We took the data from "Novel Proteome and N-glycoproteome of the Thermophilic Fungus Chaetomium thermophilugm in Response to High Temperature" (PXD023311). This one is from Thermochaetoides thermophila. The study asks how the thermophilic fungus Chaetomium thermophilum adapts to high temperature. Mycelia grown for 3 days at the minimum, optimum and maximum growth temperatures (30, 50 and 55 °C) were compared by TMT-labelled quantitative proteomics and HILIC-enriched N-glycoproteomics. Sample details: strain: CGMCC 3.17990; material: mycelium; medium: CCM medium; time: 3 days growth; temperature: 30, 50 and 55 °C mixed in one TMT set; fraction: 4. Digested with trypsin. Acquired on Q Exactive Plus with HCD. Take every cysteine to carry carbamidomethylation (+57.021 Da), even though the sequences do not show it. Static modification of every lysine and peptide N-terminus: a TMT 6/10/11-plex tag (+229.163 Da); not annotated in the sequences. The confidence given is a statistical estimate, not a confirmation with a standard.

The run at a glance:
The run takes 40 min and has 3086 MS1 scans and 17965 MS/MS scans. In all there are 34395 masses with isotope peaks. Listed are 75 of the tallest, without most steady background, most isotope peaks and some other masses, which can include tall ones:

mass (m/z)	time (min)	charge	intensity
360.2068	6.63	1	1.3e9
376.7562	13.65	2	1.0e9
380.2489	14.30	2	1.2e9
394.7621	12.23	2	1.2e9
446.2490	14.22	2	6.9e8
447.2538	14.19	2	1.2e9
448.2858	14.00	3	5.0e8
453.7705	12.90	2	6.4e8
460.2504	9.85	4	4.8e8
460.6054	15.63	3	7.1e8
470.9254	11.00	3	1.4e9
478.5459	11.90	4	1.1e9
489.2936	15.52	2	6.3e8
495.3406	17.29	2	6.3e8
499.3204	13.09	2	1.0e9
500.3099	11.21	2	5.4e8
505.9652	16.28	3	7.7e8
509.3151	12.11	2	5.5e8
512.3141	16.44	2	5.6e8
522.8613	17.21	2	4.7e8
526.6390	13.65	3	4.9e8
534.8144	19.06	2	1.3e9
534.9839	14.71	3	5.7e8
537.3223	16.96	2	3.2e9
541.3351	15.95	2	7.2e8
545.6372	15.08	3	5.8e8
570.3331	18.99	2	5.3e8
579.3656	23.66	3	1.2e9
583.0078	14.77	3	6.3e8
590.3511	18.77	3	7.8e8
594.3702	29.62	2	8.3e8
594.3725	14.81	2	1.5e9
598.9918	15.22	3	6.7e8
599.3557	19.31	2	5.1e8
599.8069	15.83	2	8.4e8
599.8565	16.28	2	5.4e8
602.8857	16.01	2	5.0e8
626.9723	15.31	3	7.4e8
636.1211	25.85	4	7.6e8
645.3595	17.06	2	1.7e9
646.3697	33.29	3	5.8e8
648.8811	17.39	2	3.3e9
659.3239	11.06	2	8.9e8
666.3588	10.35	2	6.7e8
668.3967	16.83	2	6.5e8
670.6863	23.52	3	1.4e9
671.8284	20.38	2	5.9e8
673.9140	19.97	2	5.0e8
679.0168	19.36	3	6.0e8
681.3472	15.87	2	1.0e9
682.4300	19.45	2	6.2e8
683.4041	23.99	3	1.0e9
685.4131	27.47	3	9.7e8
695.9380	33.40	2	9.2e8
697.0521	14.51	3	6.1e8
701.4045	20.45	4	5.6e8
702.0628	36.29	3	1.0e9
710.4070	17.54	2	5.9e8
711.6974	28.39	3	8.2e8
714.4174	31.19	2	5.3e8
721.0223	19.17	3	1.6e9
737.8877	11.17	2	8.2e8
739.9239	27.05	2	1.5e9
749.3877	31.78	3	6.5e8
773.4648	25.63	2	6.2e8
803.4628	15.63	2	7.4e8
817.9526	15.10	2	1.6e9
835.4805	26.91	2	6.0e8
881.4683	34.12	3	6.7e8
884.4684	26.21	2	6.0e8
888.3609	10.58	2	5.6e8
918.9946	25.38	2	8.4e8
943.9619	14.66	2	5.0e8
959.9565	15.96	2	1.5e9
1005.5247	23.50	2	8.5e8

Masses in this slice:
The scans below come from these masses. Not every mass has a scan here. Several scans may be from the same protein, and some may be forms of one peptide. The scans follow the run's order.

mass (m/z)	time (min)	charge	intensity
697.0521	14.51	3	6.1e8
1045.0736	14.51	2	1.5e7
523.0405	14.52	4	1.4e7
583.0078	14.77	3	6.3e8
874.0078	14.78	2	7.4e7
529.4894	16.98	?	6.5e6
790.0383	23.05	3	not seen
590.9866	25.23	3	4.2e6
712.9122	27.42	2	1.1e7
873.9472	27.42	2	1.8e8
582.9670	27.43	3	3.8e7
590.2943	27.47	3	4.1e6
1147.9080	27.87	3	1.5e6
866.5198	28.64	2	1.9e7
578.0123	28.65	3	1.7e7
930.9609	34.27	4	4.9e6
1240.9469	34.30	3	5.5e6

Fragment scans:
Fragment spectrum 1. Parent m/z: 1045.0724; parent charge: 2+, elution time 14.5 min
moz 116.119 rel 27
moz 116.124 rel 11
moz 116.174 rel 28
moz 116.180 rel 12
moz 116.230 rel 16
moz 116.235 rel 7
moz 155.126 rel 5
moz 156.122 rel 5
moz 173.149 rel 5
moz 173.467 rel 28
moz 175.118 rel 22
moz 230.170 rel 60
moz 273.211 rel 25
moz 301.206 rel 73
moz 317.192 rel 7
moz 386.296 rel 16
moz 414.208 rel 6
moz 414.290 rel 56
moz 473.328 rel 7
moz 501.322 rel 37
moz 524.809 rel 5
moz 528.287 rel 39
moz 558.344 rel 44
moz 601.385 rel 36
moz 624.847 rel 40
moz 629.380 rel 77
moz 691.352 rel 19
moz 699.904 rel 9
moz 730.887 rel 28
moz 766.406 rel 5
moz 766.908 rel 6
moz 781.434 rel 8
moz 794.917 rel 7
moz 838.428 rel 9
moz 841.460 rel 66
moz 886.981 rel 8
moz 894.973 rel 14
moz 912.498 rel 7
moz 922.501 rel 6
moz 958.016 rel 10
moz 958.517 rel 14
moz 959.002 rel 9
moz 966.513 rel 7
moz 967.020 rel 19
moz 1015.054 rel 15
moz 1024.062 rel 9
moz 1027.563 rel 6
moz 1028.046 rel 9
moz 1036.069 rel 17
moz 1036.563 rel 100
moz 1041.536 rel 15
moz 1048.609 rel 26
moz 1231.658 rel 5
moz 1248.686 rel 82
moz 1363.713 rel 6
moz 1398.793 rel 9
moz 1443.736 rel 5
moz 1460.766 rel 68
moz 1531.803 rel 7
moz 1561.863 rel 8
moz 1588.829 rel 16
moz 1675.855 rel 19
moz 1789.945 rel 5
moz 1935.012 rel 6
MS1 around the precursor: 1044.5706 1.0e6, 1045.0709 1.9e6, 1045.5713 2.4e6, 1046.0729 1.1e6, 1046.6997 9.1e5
Potential peptides:
  ALSGAPDAEKYPNAAR, probability 99%
Labelled peaks: 175.118 is y1, 230.170 is whole tag, 273.211 is a1, 301.206 is b1, 317.192 is y3, 386.296 is a2, 414.208 is y4-NH3, 414.290 is b2, 473.328 is a3, 501.322 is b3, 528.287 is y5, 558.344 is b4, 601.385 is a5, 624.847 is y9++, 629.380 is b5, 691.352 is y6, 699.904 is b10++, 730.887 is y11++, 766.406 is y12++, 766.908 is y12++ isotope, 781.434 is b11++, 794.917 is y13++, 838.428 is y14++, 841.460 is b7, 886.981 is b13++, 894.973 is y15++, 912.498 is b8, 922.501 is b14++, 958.016 is b15++, 958.517 is b15++ isotope, 1036.069 is p-H2O++, 1036.563 is p-NH3++, 1041.536 is b9, 1048.609 is y7, 1231.658 is y9-NH3, 1248.686 is y9, 1363.713 is y10, 1398.793 is b10, 1443.736 is y11-NH3, 1460.766 is y11, 1531.803 is y12, 1561.863 is b11, 1588.829 is y13, 1675.855 is y14

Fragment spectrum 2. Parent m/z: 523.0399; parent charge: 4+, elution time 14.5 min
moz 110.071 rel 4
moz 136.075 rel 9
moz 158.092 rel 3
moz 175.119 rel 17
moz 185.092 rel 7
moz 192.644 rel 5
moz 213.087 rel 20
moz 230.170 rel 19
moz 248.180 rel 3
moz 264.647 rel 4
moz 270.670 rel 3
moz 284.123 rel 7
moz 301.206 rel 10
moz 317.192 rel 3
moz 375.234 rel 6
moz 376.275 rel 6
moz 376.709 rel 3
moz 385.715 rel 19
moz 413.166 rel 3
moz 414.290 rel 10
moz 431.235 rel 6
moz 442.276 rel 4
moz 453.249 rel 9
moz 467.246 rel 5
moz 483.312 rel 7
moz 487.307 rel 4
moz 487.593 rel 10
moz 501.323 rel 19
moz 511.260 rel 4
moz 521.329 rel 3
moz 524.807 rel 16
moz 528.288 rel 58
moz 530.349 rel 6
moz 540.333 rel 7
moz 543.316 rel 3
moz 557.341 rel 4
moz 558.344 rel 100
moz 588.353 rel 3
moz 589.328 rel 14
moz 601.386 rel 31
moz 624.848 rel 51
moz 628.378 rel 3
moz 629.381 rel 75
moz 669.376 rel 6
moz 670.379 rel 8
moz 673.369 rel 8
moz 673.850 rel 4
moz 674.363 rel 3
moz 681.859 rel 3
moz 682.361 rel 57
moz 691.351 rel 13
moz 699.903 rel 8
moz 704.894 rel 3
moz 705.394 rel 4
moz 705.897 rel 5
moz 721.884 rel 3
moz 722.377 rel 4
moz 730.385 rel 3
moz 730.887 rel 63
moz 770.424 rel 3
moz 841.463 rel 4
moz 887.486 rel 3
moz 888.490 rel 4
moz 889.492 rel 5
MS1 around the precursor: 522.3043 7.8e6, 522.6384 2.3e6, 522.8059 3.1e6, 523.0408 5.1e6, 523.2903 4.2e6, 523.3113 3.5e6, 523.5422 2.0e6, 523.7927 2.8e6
Same neutral mass as scan 1, at another charge and at about the same time. Recurring here: scan 1's b7, b10++, y1, y3, y5, y6, y9++ and y11++.
Potential peptides:
  ALSGAPDAEKYPNAAR, probability 99%
Labelled peaks: 136.075 is Y immonium, 158.092 is y1-NH3, 175.119 is y1, 185.092 is int(PD-CO), 213.087 is int(PD), 230.170 is whole tag, 264.647 is y5++, 284.123 is int(APD), 301.206 is b1, 317.192 is y3, 413.166 is int(PDAE), 414.290 is b2, 431.235 is y4, 483.312 is b3-H2O, 487.307 is int(EK), 487.593 is y11+++, 501.323 is b3, 511.260 is y5-NH3, 521.329 is int(KY), 524.807 is y7++, 528.288 is y5, 530.349 is a4, 540.333 is b4-H2O, 558.344 is b4, 589.328 is y8++, 601.386 is a5, 624.848 is y9++, 629.381 is b5, 673.369 is int(DAEK), 673.850 is y10-NH3++, 682.361 is y10++, 691.351 is y6, 699.903 is b10++, 721.884 is y11-H2O++, 722.377 is y11-NH3++, 730.887 is y11++, 770.424 is int(PDAEK), 841.463 is b7

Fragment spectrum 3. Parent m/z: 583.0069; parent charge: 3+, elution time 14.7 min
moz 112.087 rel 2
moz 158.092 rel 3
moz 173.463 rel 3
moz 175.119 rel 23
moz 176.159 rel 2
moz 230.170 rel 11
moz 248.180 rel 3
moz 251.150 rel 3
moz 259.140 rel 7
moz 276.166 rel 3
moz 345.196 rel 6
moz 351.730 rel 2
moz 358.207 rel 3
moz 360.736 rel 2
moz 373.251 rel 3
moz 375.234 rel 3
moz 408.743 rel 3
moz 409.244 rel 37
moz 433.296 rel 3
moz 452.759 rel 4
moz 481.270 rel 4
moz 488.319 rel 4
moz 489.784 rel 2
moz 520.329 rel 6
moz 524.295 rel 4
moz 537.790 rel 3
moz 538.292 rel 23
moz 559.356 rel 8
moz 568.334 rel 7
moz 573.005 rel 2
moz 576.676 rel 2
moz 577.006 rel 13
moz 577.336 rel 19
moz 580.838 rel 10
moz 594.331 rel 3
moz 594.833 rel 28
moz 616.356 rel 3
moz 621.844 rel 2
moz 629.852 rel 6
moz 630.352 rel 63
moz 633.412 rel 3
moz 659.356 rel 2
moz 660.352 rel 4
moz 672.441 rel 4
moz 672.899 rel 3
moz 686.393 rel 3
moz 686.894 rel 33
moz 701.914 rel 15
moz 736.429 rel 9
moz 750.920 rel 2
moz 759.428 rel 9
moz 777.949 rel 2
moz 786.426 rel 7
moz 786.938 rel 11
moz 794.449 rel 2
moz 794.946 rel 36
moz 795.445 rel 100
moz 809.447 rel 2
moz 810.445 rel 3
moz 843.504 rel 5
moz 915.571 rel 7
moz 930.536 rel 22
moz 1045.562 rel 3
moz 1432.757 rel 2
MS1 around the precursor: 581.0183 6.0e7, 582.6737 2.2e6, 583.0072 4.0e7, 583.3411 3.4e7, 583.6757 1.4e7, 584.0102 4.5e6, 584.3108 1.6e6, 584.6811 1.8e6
Potential peptides:
  DKDSGNLAIVTR, probability 99%
Labelled peaks: 112.087 is R-NH3 immonium, 158.092 is y1-NH3, 175.119 is y1, 230.170 is whole tag, 259.140 is y2-NH3, 276.166 is y2, 345.196 is b1, 351.730 is b2++, 358.207 is y3-NH3, 375.234 is y3, 409.244 is b3++, 452.759 is b4++, 481.270 is b5++, 488.319 is y4, 538.292 is b6++, 559.356 is y5, 577.006 is p-H2O+++, 577.336 is p-NH3+++, 594.833 is b7++, 621.844 is b8-NH3++, 630.352 is b8++, 672.441 is y6, 686.894 is b9++, 701.914 is y11++, 736.429 is b10++, 777.949 is b11-H2O++, 843.504 is y8, 930.536 is y9, 1045.562 is y10

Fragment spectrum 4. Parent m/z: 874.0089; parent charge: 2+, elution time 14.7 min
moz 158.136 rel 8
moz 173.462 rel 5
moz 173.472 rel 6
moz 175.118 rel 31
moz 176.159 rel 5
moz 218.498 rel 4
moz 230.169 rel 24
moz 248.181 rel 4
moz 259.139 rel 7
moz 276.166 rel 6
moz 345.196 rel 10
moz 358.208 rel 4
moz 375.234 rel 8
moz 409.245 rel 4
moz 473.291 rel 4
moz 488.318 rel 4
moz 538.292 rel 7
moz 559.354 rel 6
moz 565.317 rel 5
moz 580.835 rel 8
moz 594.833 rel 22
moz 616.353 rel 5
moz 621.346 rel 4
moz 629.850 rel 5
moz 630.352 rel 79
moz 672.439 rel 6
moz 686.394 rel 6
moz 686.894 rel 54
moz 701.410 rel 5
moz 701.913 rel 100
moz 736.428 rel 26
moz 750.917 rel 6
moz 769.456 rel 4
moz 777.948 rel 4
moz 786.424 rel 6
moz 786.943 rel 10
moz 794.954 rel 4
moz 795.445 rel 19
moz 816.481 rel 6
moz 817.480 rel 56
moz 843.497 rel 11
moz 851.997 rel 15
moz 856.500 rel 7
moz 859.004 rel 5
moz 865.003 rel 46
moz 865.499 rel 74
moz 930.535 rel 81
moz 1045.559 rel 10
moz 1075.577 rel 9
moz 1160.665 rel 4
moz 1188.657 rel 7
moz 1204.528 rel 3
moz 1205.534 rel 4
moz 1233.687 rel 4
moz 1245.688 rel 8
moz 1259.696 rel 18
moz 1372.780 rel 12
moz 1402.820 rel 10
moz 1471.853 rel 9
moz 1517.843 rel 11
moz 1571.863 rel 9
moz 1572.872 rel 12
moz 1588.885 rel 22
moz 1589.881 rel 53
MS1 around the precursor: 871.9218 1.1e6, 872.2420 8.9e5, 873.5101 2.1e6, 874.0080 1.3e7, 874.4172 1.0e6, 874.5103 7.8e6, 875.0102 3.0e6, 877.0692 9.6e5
Same neutral mass as scan 3, at another charge and at about the same time. Recurring here: scan 3's y3, y4, y5, y6, y8, y9, y10 and y11++.
Potential peptides:
  DKDSGNLAIVTR, probability 99%
Labelled peaks: 175.118 is y1, 230.169 is whole tag, 259.139 is y2-NH3, 276.166 is y2, 345.196 is b1, 358.208 is y3-NH3, 375.234 is y3, 473.291 is int(KD), 488.318 is y4, 538.292 is b6++, 559.354 is y5, 594.833 is b7++, 621.346 is b8-H2O++, 630.352 is b8++, 672.439 is y6, 686.894 is b9++, 701.913 is y11++, 736.428 is b10++, 769.456 is y7-NH3, 777.948 is b11-H2O++, 817.480 is b3, 843.497 is y8, 865.003 is p-H2O++, 865.499 is p-NH3++, 930.535 is y9, 1045.559 is y10, 1075.577 is b6, 1160.665 is a7, 1188.657 is b7, 1259.696 is b8, 1372.780 is b9, 1402.820 is y11, 1471.853 is b10

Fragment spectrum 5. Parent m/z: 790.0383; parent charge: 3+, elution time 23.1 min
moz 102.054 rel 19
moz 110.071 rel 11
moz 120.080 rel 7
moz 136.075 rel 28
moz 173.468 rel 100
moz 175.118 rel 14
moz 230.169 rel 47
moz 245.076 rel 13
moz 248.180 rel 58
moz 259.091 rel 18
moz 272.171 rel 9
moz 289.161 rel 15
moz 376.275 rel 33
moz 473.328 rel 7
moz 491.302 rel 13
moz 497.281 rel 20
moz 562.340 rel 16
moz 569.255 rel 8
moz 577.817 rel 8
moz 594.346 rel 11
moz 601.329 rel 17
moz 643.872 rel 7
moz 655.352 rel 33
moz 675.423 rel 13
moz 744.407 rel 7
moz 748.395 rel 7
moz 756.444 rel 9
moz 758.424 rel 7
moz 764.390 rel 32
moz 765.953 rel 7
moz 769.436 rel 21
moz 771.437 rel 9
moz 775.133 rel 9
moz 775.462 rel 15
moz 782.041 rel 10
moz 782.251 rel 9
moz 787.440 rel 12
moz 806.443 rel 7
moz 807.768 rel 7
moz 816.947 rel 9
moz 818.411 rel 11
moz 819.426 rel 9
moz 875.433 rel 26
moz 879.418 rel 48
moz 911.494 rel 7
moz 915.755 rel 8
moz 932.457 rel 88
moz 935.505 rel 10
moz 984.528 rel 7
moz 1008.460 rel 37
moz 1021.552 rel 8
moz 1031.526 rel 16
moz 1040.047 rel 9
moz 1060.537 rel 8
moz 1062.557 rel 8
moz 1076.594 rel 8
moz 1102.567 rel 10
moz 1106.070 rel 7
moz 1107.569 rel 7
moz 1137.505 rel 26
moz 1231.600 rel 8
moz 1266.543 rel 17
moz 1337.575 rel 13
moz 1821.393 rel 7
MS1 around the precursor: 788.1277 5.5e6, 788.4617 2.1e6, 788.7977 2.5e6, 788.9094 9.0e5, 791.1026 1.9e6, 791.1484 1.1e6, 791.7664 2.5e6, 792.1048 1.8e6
Potential peptides:
  AGWGYDEEEAVGGYGTPQPR, probability 99%
Labelled peaks: 102.054 is E immonium, 136.075 is Y immonium, 175.118 is y1, 230.169 is whole tag, 245.076 is int(DE), 259.091 is int(EE), 272.171 is y2, 497.281 is y4, 601.329 is b4, 655.352 is y6, 764.390 is b5, 818.411 is y7, 875.433 is y8, 879.418 is b6, 932.457 is y9, 1008.460 is b7, 1031.526 is y10, 1102.567 is y11, 1137.505 is b8, 1231.600 is y12, 1266.543 is b9, 1337.575 is b10

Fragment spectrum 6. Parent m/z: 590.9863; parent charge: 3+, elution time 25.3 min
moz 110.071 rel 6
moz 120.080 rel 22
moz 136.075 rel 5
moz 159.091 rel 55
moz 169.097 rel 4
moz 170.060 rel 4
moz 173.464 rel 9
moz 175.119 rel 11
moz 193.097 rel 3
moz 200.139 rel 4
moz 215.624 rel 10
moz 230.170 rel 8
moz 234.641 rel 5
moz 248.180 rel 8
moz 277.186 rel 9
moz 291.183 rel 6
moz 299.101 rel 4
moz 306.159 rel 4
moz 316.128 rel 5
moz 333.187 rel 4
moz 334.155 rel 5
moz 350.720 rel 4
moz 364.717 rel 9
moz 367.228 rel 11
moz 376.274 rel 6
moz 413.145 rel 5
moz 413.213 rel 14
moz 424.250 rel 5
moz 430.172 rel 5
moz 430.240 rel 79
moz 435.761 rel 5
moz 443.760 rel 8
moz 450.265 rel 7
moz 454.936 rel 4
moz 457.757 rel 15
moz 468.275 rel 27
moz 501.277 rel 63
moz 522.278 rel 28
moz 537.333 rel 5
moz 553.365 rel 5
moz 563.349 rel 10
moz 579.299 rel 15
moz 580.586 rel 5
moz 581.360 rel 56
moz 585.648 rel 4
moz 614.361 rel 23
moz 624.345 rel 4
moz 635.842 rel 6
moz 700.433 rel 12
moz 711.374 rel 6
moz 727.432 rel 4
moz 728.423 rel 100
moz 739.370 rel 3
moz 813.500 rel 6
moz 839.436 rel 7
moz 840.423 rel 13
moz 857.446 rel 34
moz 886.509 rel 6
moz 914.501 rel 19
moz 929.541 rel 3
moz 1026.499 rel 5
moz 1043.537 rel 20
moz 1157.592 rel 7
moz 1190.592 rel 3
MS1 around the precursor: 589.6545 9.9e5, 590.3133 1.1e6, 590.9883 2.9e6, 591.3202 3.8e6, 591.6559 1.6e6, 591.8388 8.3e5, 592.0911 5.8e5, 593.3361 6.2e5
Potential peptides:
  HTLFWENLAPASR, probability 99%
Labelled peaks: 110.071 is H immonium, 120.080 is F immonium, 159.091 is W immonium, 169.097 is int(AP), 175.119 is y1, 215.624 is y4++, 230.170 is whole tag, 234.641 is b2++, 291.183 is b3++, 306.159 is int(FW-CO), 316.128 is int(WE), 333.187 is y3, 334.155 is int(FW), 364.717 is b4++, 367.228 is b1, 413.213 is y4-NH3, 430.172 is int(WEN), 430.240 is y4, 450.265 is b2-H2O, 457.757 is b5++, 468.275 is b2, 501.277 is y5, 522.278 is b6++, 553.365 is a3, 563.349 is b3-H2O, 579.299 is b7++, 581.360 is b3, 614.361 is y6, 635.842 is b8++, 700.433 is a4, 711.374 is y7-NH3, 728.423 is b4, 839.436 is y8-H2O, 840.423 is y8-NH3, 857.446 is y8, 886.509 is a5, 914.501 is b5, 1026.499 is y9-NH3, 1157.592 is b7, 1190.592 is y10

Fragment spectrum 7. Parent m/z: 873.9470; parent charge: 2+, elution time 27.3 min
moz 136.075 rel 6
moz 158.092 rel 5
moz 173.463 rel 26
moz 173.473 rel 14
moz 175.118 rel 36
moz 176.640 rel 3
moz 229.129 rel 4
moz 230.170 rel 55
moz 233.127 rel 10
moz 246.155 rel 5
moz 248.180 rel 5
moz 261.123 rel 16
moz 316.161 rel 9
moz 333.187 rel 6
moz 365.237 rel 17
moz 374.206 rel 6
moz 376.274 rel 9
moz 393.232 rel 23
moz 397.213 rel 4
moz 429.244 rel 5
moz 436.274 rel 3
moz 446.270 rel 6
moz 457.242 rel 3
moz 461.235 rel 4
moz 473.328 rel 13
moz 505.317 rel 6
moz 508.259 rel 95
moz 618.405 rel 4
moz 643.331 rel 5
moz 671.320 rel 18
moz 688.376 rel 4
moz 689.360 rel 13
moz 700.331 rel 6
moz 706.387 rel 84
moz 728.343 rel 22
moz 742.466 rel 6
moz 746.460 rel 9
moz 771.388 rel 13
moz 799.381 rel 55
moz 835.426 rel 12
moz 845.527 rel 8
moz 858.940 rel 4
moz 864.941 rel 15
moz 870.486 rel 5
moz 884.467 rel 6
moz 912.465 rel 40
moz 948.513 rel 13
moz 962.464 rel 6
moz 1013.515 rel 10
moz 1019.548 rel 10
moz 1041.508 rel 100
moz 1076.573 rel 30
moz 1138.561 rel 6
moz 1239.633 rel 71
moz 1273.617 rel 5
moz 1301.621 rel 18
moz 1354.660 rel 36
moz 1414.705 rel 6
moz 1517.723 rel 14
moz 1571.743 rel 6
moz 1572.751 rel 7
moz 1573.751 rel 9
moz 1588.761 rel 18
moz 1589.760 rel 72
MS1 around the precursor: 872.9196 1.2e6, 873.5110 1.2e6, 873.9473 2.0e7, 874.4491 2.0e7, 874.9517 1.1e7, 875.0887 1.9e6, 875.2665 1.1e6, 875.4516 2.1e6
Potential peptides:
  YDYGALEPYISAR, probability 99%
Labelled peaks: 136.075 is Y immonium, 158.092 is y1-NH3, 175.118 is y1, 229.129 is y2-NH3, 230.170 is whole tag, 233.127 is int(PY-CO), 246.155 is y2, 261.123 is int(PY), 316.161 is y3-NH3, 333.187 is y3, 365.237 is a1, 374.206 is int(PYI), 393.232 is b1, 429.244 is y4-NH3, 446.270 is y4, 461.235 is int(PYIS), 508.259 is b2, 643.331 is a3, 671.320 is b3, 688.376 is y6-H2O, 689.360 is y6-NH3, 706.387 is y6, 728.343 is b4, 771.388 is a5, 799.381 is b5, 835.426 is y7, 864.941 is p-H2O++, 884.467 is a6, 912.465 is b6, 948.513 is y8, 1013.515 is a7, 1019.548 is y9, 1041.508 is b7, 1076.573 is y10, 1138.561 is b8, 1239.633 is y11, 1301.621 is b9, 1354.660 is y12, 1414.705 is b10

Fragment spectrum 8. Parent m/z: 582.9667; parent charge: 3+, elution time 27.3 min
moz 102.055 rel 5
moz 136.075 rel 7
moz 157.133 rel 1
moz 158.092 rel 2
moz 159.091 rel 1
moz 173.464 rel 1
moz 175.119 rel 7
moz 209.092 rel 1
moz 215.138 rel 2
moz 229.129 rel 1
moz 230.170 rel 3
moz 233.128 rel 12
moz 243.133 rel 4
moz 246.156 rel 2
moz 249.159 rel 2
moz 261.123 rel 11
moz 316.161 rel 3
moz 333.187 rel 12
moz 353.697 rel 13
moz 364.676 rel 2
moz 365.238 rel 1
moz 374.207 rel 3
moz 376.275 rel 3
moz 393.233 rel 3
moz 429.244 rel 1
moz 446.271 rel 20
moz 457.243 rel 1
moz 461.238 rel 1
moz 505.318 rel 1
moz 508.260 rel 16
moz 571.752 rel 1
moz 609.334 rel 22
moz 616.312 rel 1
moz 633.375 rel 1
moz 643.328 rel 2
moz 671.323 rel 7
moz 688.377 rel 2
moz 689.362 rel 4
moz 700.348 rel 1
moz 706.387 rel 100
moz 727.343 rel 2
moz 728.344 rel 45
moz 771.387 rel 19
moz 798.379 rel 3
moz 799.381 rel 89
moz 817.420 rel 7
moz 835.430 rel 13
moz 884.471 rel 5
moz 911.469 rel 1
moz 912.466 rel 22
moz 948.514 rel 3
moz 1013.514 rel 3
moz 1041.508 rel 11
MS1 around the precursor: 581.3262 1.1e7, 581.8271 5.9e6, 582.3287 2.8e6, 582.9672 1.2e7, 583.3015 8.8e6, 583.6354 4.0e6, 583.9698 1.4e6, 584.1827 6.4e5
The same neutral mass as scan 7, in a different charge state and at about the same time. The peaks in common include scan 7's b7, y1, y2, y3, y4, y6, y7 and y8.
Potential peptides:
  YDYGALEPYISAR, probability 99%
Labelled peaks: 102.055 is E immonium, 136.075 is Y immonium, 158.092 is y1-NH3, 175.119 is y1, 215.138 is int(LE-CO), 229.129 is y2-NH3, 230.170 is whole tag, 233.128 is int(PY-CO), 243.133 is int(LE), 246.156 is y2, 261.123 is int(PY), 316.161 is y3-NH3, 333.187 is y3, 353.697 is y6++, 365.238 is a1, 374.207 is int(PYI), 393.233 is b1, 429.244 is y4-NH3, 446.271 is y4, 461.238 is int(PYIS), 508.260 is b2, 609.334 is y5, 643.328 is a3, 671.323 is b3, 688.377 is y6-H2O, 689.362 is y6-NH3, 700.348 is a4, 706.387 is y6, 728.344 is b4, 771.387 is a5, 799.381 is b5, 817.420 is y7-H2O, 835.430 is y7, 884.471 is a6, 912.466 is b6, 948.514 is y8, 1013.514 is a7, 1041.508 is b7

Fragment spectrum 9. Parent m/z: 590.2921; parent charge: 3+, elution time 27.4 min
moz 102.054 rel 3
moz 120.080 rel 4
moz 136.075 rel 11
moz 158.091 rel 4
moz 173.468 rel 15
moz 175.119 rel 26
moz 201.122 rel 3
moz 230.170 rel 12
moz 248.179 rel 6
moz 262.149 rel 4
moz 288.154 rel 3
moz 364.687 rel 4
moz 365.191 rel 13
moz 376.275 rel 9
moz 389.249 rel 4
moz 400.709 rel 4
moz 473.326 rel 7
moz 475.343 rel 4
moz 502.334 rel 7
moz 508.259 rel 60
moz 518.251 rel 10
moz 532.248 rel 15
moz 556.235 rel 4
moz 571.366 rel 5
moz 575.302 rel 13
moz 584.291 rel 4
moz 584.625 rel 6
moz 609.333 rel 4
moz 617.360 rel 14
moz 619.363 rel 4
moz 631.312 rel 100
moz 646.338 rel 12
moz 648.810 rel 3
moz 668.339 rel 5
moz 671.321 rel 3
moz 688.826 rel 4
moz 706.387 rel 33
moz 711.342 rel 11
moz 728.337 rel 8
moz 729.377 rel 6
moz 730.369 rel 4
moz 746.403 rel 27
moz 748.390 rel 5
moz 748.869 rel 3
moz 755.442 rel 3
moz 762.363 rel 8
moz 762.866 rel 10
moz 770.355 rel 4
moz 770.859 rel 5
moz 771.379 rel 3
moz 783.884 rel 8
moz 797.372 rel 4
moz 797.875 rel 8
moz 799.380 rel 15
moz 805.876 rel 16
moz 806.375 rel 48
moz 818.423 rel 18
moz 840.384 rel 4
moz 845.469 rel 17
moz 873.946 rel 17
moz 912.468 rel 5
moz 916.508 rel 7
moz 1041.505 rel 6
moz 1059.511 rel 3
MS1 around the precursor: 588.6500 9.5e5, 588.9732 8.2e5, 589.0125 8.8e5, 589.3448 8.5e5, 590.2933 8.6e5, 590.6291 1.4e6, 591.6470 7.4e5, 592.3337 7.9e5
Against scan 7, the neutral mass is about 21.98 Da heavier. Shared peaks include scan 7's b2, b3, b4, b5, b6, y1 and y6.
Potential peptides:
  YDYGALEPYISAR with a sodium ion in place of a proton (+21.982 Da) (unlocalised), probability 90%
Labelled peaks: 136.075 is Y immonium, 158.091 is y1-NH3, 175.119 is y1, 201.122 is int(IS), 230.170 is whole tag, 508.259 is b2, 584.291 is p-H2O+++, 584.625 is p-H2O+++ isotope, 609.333 is y5, 631.312 is y11++, 671.321 is b3, 688.826 is y12++, 706.387 is y6, 728.337 is b4, 799.380 is b5, 840.384 is y7-NH3, 912.468 is b6

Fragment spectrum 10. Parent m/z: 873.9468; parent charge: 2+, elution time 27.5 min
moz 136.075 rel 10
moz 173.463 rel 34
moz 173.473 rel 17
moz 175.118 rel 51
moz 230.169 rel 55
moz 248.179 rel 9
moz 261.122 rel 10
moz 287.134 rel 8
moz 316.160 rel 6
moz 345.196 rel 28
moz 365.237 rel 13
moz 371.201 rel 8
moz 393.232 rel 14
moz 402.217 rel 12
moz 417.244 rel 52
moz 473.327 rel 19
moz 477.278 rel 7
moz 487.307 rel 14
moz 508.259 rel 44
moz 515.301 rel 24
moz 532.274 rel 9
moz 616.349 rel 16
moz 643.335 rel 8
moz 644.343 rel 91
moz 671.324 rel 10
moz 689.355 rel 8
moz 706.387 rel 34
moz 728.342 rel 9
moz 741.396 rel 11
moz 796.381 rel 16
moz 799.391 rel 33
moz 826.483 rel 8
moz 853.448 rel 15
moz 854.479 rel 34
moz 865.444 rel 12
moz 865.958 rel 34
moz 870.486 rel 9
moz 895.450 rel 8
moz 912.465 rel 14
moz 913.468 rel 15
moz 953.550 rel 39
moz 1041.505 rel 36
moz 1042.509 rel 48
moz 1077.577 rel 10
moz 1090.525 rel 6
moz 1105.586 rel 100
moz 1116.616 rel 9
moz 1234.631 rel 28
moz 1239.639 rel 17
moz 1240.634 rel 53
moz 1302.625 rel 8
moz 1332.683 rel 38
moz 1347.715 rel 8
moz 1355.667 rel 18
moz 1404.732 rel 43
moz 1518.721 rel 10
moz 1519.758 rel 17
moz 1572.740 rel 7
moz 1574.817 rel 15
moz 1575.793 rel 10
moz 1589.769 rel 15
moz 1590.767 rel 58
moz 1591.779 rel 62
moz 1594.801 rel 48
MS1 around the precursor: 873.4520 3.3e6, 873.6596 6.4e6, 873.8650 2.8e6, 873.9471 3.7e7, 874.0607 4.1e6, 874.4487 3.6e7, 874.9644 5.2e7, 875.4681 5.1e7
Same precursor as scan 7 and at about the same time. Recurring here: scan 7's b2, b3, b4, b6, b7, y1, y6 and y11.
Potential peptides:
  YDYGALEPYISAR, probability 99%
Labelled peaks: 136.075 is Y immonium, 175.118 is y1, 230.169 is whole tag, 316.160 is y3-NH3, 365.237 is a1, 393.232 is b1, 508.259 is b2, 532.274 is int(PYISA), 643.335 is a3, 671.324 is b3, 689.355 is y6-NH3, 706.387 is y6, 728.342 is b4, 912.465 is b6, 913.468 is b6 isotope, 1041.505 is b7, 1239.639 is y11

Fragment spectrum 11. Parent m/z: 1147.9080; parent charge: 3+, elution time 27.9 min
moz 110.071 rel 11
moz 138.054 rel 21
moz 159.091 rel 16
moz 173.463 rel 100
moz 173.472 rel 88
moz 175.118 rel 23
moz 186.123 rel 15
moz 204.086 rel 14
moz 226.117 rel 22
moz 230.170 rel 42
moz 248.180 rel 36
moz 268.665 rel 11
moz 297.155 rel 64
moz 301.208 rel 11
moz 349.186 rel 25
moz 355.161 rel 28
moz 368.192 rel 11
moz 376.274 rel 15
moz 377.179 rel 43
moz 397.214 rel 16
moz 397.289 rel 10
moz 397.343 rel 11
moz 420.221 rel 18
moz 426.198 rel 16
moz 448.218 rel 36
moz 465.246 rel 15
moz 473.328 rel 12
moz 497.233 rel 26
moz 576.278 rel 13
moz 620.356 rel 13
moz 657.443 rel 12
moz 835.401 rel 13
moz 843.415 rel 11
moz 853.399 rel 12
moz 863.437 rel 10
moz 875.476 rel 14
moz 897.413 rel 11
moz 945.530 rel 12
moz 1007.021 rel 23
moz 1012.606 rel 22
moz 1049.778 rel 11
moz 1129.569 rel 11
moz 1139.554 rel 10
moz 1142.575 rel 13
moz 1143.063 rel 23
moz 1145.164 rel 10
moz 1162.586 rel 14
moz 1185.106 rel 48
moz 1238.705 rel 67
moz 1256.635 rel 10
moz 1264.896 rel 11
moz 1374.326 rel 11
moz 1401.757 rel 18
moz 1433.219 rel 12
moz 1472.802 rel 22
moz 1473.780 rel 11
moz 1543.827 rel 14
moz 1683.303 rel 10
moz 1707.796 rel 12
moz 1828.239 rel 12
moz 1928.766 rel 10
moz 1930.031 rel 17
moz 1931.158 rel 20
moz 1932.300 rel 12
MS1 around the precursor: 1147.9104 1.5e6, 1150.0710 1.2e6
Potential peptides: not identified

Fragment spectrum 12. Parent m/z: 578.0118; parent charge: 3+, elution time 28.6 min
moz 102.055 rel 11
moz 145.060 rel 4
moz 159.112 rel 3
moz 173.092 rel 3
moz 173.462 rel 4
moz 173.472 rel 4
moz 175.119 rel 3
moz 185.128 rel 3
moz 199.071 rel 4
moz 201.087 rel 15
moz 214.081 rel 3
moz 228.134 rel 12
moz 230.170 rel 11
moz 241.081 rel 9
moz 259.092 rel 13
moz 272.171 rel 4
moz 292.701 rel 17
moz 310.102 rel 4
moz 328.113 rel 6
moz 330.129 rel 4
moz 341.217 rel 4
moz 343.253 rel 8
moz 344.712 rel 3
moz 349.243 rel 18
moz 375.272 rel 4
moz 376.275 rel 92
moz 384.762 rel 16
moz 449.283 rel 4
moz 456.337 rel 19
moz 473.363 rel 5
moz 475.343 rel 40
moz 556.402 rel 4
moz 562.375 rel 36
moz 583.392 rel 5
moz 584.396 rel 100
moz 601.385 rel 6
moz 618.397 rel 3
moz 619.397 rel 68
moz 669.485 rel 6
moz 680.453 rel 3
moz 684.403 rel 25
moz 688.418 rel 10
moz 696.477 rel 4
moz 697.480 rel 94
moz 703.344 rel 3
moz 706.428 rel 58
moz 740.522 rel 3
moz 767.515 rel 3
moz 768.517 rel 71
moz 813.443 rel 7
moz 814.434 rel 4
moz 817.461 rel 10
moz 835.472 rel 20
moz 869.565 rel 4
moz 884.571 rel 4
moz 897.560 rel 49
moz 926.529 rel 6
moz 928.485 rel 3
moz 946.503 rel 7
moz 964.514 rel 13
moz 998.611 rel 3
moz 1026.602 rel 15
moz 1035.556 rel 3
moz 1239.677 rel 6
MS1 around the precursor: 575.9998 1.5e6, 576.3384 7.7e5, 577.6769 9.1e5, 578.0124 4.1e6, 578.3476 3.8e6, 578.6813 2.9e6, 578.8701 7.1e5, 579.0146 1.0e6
Potential peptides:
  LLQLAEESGSVK, probability 99%
Labelled peaks: 102.055 is E immonium, 145.060 is int(SG), 173.092 is int(AE-CO), 185.128 is int(LA), 201.087 is int(AE), 230.170 is whole tag, 241.081 is int(EE-H2O), 259.092 is int(EE), 330.129 is int(AEE), 343.253 is b1, 344.712 is y5-H2O++, 376.275 is y1, 456.337 is b2, 475.343 is y2, 556.402 is a3, 562.375 is y3, 584.396 is b3, 601.385 is y4-H2O, 619.397 is y4, 669.485 is a4, 680.453 is b4-NH3, 688.418 is y5-H2O, 697.480 is b4, 706.428 is y5, 740.522 is a5, 768.517 is b5, 817.461 is y6-H2O, 835.472 is y6, 869.565 is a6, 897.560 is b6, 946.503 is y7-H2O, 964.514 is y7, 998.611 is a7, 1026.602 is b7, 1035.556 is y8, 1239.677 is b10-H2O

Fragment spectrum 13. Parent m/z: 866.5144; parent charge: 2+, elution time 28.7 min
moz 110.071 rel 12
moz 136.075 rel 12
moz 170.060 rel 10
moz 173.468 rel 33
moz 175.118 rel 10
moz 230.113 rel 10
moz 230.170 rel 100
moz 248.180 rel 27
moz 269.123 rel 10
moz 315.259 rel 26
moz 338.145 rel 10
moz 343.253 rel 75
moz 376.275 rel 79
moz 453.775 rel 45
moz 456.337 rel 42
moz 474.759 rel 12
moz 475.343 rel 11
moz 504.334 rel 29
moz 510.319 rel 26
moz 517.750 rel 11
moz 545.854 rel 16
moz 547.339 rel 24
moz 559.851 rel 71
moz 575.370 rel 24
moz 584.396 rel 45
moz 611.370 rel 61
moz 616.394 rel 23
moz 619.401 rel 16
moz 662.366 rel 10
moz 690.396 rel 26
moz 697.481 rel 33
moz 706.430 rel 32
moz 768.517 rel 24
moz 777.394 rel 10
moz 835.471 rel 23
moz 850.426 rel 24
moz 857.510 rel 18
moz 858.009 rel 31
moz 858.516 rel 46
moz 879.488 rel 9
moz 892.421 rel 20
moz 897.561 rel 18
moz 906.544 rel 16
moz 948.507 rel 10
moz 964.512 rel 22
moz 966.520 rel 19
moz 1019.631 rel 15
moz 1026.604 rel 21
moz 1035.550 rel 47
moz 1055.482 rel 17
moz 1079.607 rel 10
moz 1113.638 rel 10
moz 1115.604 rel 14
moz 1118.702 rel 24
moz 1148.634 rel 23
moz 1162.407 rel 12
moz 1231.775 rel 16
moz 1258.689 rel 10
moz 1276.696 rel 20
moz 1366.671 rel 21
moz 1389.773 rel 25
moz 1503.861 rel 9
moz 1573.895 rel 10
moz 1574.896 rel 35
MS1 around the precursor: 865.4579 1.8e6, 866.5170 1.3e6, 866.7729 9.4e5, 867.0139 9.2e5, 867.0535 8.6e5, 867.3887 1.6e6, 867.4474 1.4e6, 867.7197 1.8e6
The same neutral mass as scan 12, at another charge and at about the same time. The peaks in common include scan 12's b7, y1, y2, y4, y5, y6, y7 and y8.
Potential peptides:
  LLQLAEESGSVK, probability 99%
Labelled peaks: 230.170 is whole tag, 315.259 is a1, 343.253 is b1, 376.275 is y1, 456.337 is b2, 475.343 is y2, 584.396 is b3, 619.401 is y4, 697.481 is b4, 706.430 is y5, 768.517 is b5, 835.471 is y6, 857.510 is p-H2O++, 858.009 is p-NH3++, 858.516 is p-NH3++ isotope, 897.561 is b6, 964.512 is y7, 1026.604 is b7, 1035.550 is y8, 1113.638 is b8, 1148.634 is y9, 1258.689 is y10-H2O, 1276.696 is y10, 1389.773 is y11

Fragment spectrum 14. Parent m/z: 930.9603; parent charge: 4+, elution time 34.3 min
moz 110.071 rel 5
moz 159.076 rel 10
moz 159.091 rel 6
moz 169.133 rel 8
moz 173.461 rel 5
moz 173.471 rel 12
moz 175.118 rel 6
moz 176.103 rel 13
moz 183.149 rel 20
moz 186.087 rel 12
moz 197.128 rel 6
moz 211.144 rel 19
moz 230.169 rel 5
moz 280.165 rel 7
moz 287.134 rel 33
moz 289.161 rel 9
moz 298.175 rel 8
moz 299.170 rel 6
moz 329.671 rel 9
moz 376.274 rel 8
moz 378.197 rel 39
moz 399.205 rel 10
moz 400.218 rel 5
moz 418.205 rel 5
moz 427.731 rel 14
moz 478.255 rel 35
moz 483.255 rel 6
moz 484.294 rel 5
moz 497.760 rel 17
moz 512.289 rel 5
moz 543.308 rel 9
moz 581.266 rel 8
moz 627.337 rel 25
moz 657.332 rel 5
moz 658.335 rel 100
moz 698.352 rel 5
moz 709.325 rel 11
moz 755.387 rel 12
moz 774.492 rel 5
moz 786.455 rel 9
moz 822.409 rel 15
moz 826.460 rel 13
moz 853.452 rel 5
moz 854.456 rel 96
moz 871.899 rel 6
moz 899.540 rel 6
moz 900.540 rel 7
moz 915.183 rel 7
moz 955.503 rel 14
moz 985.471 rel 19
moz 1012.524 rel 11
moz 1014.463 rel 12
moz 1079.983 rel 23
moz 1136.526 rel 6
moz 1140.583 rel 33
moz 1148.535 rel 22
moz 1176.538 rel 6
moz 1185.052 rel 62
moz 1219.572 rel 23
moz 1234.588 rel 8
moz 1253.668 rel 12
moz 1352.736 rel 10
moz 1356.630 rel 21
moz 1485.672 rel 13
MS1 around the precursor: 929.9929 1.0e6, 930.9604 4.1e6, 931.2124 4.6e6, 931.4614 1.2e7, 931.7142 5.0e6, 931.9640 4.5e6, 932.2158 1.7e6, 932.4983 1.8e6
Potential peptides:
  ANQDPVTGQLVPLMGIDAWEHAYYLQYENR, probability 99%
Labelled peaks: 110.071 is H immonium, 159.076 is int(TG), 159.091 is W immonium, 169.133 is int(PV-CO), 175.118 is y1, 183.149 is int(PL-CO), 186.087 is int(GQ), 197.128 is int(PV), 211.144 is int(PL), 230.169 is whole tag, 280.165 is int(PVT-H2O), 287.134 is int(TGQ), 289.161 is y2, 298.175 is int(PVT), 299.170 is int(GQL), 399.205 is int(PLMG), 400.218 is int(TGQL), 418.205 is y3, 483.255 is int(PVTGQ), 512.289 is int(PLMGI), 543.308 is b3, 581.266 is y4, 658.335 is b4, 709.325 is y5, 755.387 is b5, 822.409 is y6, 826.460 is a6, 854.456 is b6, 871.899 is y13++, 955.503 is b7, 985.471 is y7, 1012.524 is b8, 1014.463 is y16++, 1079.983 is y17++, 1136.526 is y18++, 1140.583 is b9, 1148.535 is y8, 1176.538 is y19-NH3++, 1185.052 is y19++, 1219.572 is y9, 1234.588 is y20++, 1253.668 is b10, 1352.736 is b11, 1356.630 is y10, 1485.672 is y11

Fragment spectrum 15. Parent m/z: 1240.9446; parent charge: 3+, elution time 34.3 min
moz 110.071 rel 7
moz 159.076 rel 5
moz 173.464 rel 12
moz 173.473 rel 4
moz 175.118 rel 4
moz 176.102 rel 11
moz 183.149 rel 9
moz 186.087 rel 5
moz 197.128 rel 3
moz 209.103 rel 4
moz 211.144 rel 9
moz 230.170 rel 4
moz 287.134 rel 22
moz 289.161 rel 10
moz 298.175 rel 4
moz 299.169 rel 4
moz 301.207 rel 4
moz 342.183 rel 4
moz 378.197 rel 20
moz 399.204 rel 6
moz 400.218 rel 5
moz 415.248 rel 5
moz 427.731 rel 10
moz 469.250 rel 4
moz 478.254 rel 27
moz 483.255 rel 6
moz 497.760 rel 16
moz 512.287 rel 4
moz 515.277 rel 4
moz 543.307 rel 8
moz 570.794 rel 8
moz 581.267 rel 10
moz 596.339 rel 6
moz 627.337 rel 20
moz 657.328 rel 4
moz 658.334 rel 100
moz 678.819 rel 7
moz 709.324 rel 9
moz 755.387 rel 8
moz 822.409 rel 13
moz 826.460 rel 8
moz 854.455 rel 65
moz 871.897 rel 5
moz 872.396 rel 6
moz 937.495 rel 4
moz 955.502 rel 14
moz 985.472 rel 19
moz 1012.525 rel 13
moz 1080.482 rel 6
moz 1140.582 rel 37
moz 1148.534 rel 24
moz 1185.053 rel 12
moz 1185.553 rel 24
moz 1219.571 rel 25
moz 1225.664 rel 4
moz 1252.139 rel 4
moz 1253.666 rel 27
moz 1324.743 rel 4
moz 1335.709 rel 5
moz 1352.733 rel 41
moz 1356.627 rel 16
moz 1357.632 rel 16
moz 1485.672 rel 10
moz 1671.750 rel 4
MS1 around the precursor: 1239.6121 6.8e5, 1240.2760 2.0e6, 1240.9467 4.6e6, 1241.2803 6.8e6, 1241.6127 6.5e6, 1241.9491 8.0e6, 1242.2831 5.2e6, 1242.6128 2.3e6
The same neutral mass as scan 14, in a different charge state and at about the same time. Shared peaks include that scan's y6, y7, y8, y9, y10, y11, y13++ and y19++.
Potential peptides:
  ANQDPVTGQLVPLMGIDAWEHAYYLQYENR, probability 99%
Labelled peaks: 110.071 is H immonium, 159.076 is int(TG), 175.118 is y1, 183.149 is int(PL-CO), 186.087 is int(GQ), 197.128 is int(PV), 209.103 is int(HA), 211.144 is int(PL), 230.170 is whole tag, 287.134 is int(TGQ), 289.161 is y2, 298.175 is int(PVT), 299.169 is int(GQL), 301.207 is b1, 342.183 is int(PLM), 399.204 is int(PLMG), 400.218 is int(TGQL), 415.248 is b2, 483.255 is int(PVTGQ), 512.287 is int(PLMGI), 543.307 is b3, 581.267 is y4, 596.339 is int(PVTGQL), 658.334 is b4, 678.819 is y10++, 709.324 is y5, 755.387 is b5, 822.409 is y6, 826.460 is a6, 854.455 is b6, 871.897 is y13++, 872.396 is y13++ isotope, 937.495 is b7-H2O, 955.502 is b7, 985.472 is y7, 1012.525 is b8, 1140.582 is b9, 1148.534 is y8, 1185.053 is y19++, 1185.553 is y19++ isotope, 1219.571 is y9, 1225.664 is a10, 1253.666 is b10, 1324.743 is a11, 1335.709 is b11-NH3, 1352.733 is b11, 1356.627 is y10, 1357.632 is y10 isotope, 1485.672 is y11, 1671.750 is y12

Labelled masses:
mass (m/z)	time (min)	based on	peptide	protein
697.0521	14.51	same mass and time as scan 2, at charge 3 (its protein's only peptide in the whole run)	ALSGAPDAEKYPNAAR	Elongation factor 1-beta (G0SAU1) (rests on one peptide)
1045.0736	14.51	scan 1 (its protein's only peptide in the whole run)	ALSGAPDAEKYPNAAR	Elongation factor 1-beta (G0SAU1) (rests on one peptide)
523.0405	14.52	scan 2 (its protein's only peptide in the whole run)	ALSGAPDAEKYPNAAR	Elongation factor 1-beta (G0SAU1) (rests on one peptide)
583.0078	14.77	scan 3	DKDSGNLAIVTR	Superoxide dismutase (G0S339)
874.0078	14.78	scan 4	DKDSGNLAIVTR	Superoxide dismutase (G0S339)
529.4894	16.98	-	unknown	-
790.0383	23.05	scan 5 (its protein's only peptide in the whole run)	AGWGYDEEEAVGGYGTPQPR	Palmitoyltransferase (G0SGF7) (rests on one peptide)
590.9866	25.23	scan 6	HTLFWENLAPASR	Superoxide dismutase (G0S339)
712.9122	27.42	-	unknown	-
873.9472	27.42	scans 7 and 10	YDYGALEPYISAR	Superoxide dismutase (G0S339)
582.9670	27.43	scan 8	YDYGALEPYISAR	Superoxide dismutase (G0S339)
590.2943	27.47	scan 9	YDYGALEPYISAR plus a sodium ion in place of a proton (+21.982 Da), site not determined	Superoxide dismutase (G0S339)
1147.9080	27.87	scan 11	unknown	-
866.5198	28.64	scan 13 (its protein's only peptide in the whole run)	LLQLAEESGSVK	Reductase-like protein (G0SAD6) (rests on one peptide)
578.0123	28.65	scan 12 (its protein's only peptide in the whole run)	LLQLAEESGSVK	Reductase-like protein (G0SAD6) (rests on one peptide)
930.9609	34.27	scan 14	ANQDPVTGQLVPLMGIDAWEHAYYLQYENR	Superoxide dismutase (G0S339)
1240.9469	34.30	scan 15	ANQDPVTGQLVPLMGIDAWEHAYYLQYENR	Superoxide dismutase (G0S339)

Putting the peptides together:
- Scans 3, 4, 6, 7, 8, 9, 10, 14 and 15: 4 peptides of Superoxide dismutase (CTHT_0019550, G0S339, Chaetomium thermophilum). These scans cover residues 39-51, 104-116 and 162-203 of its 227 residues.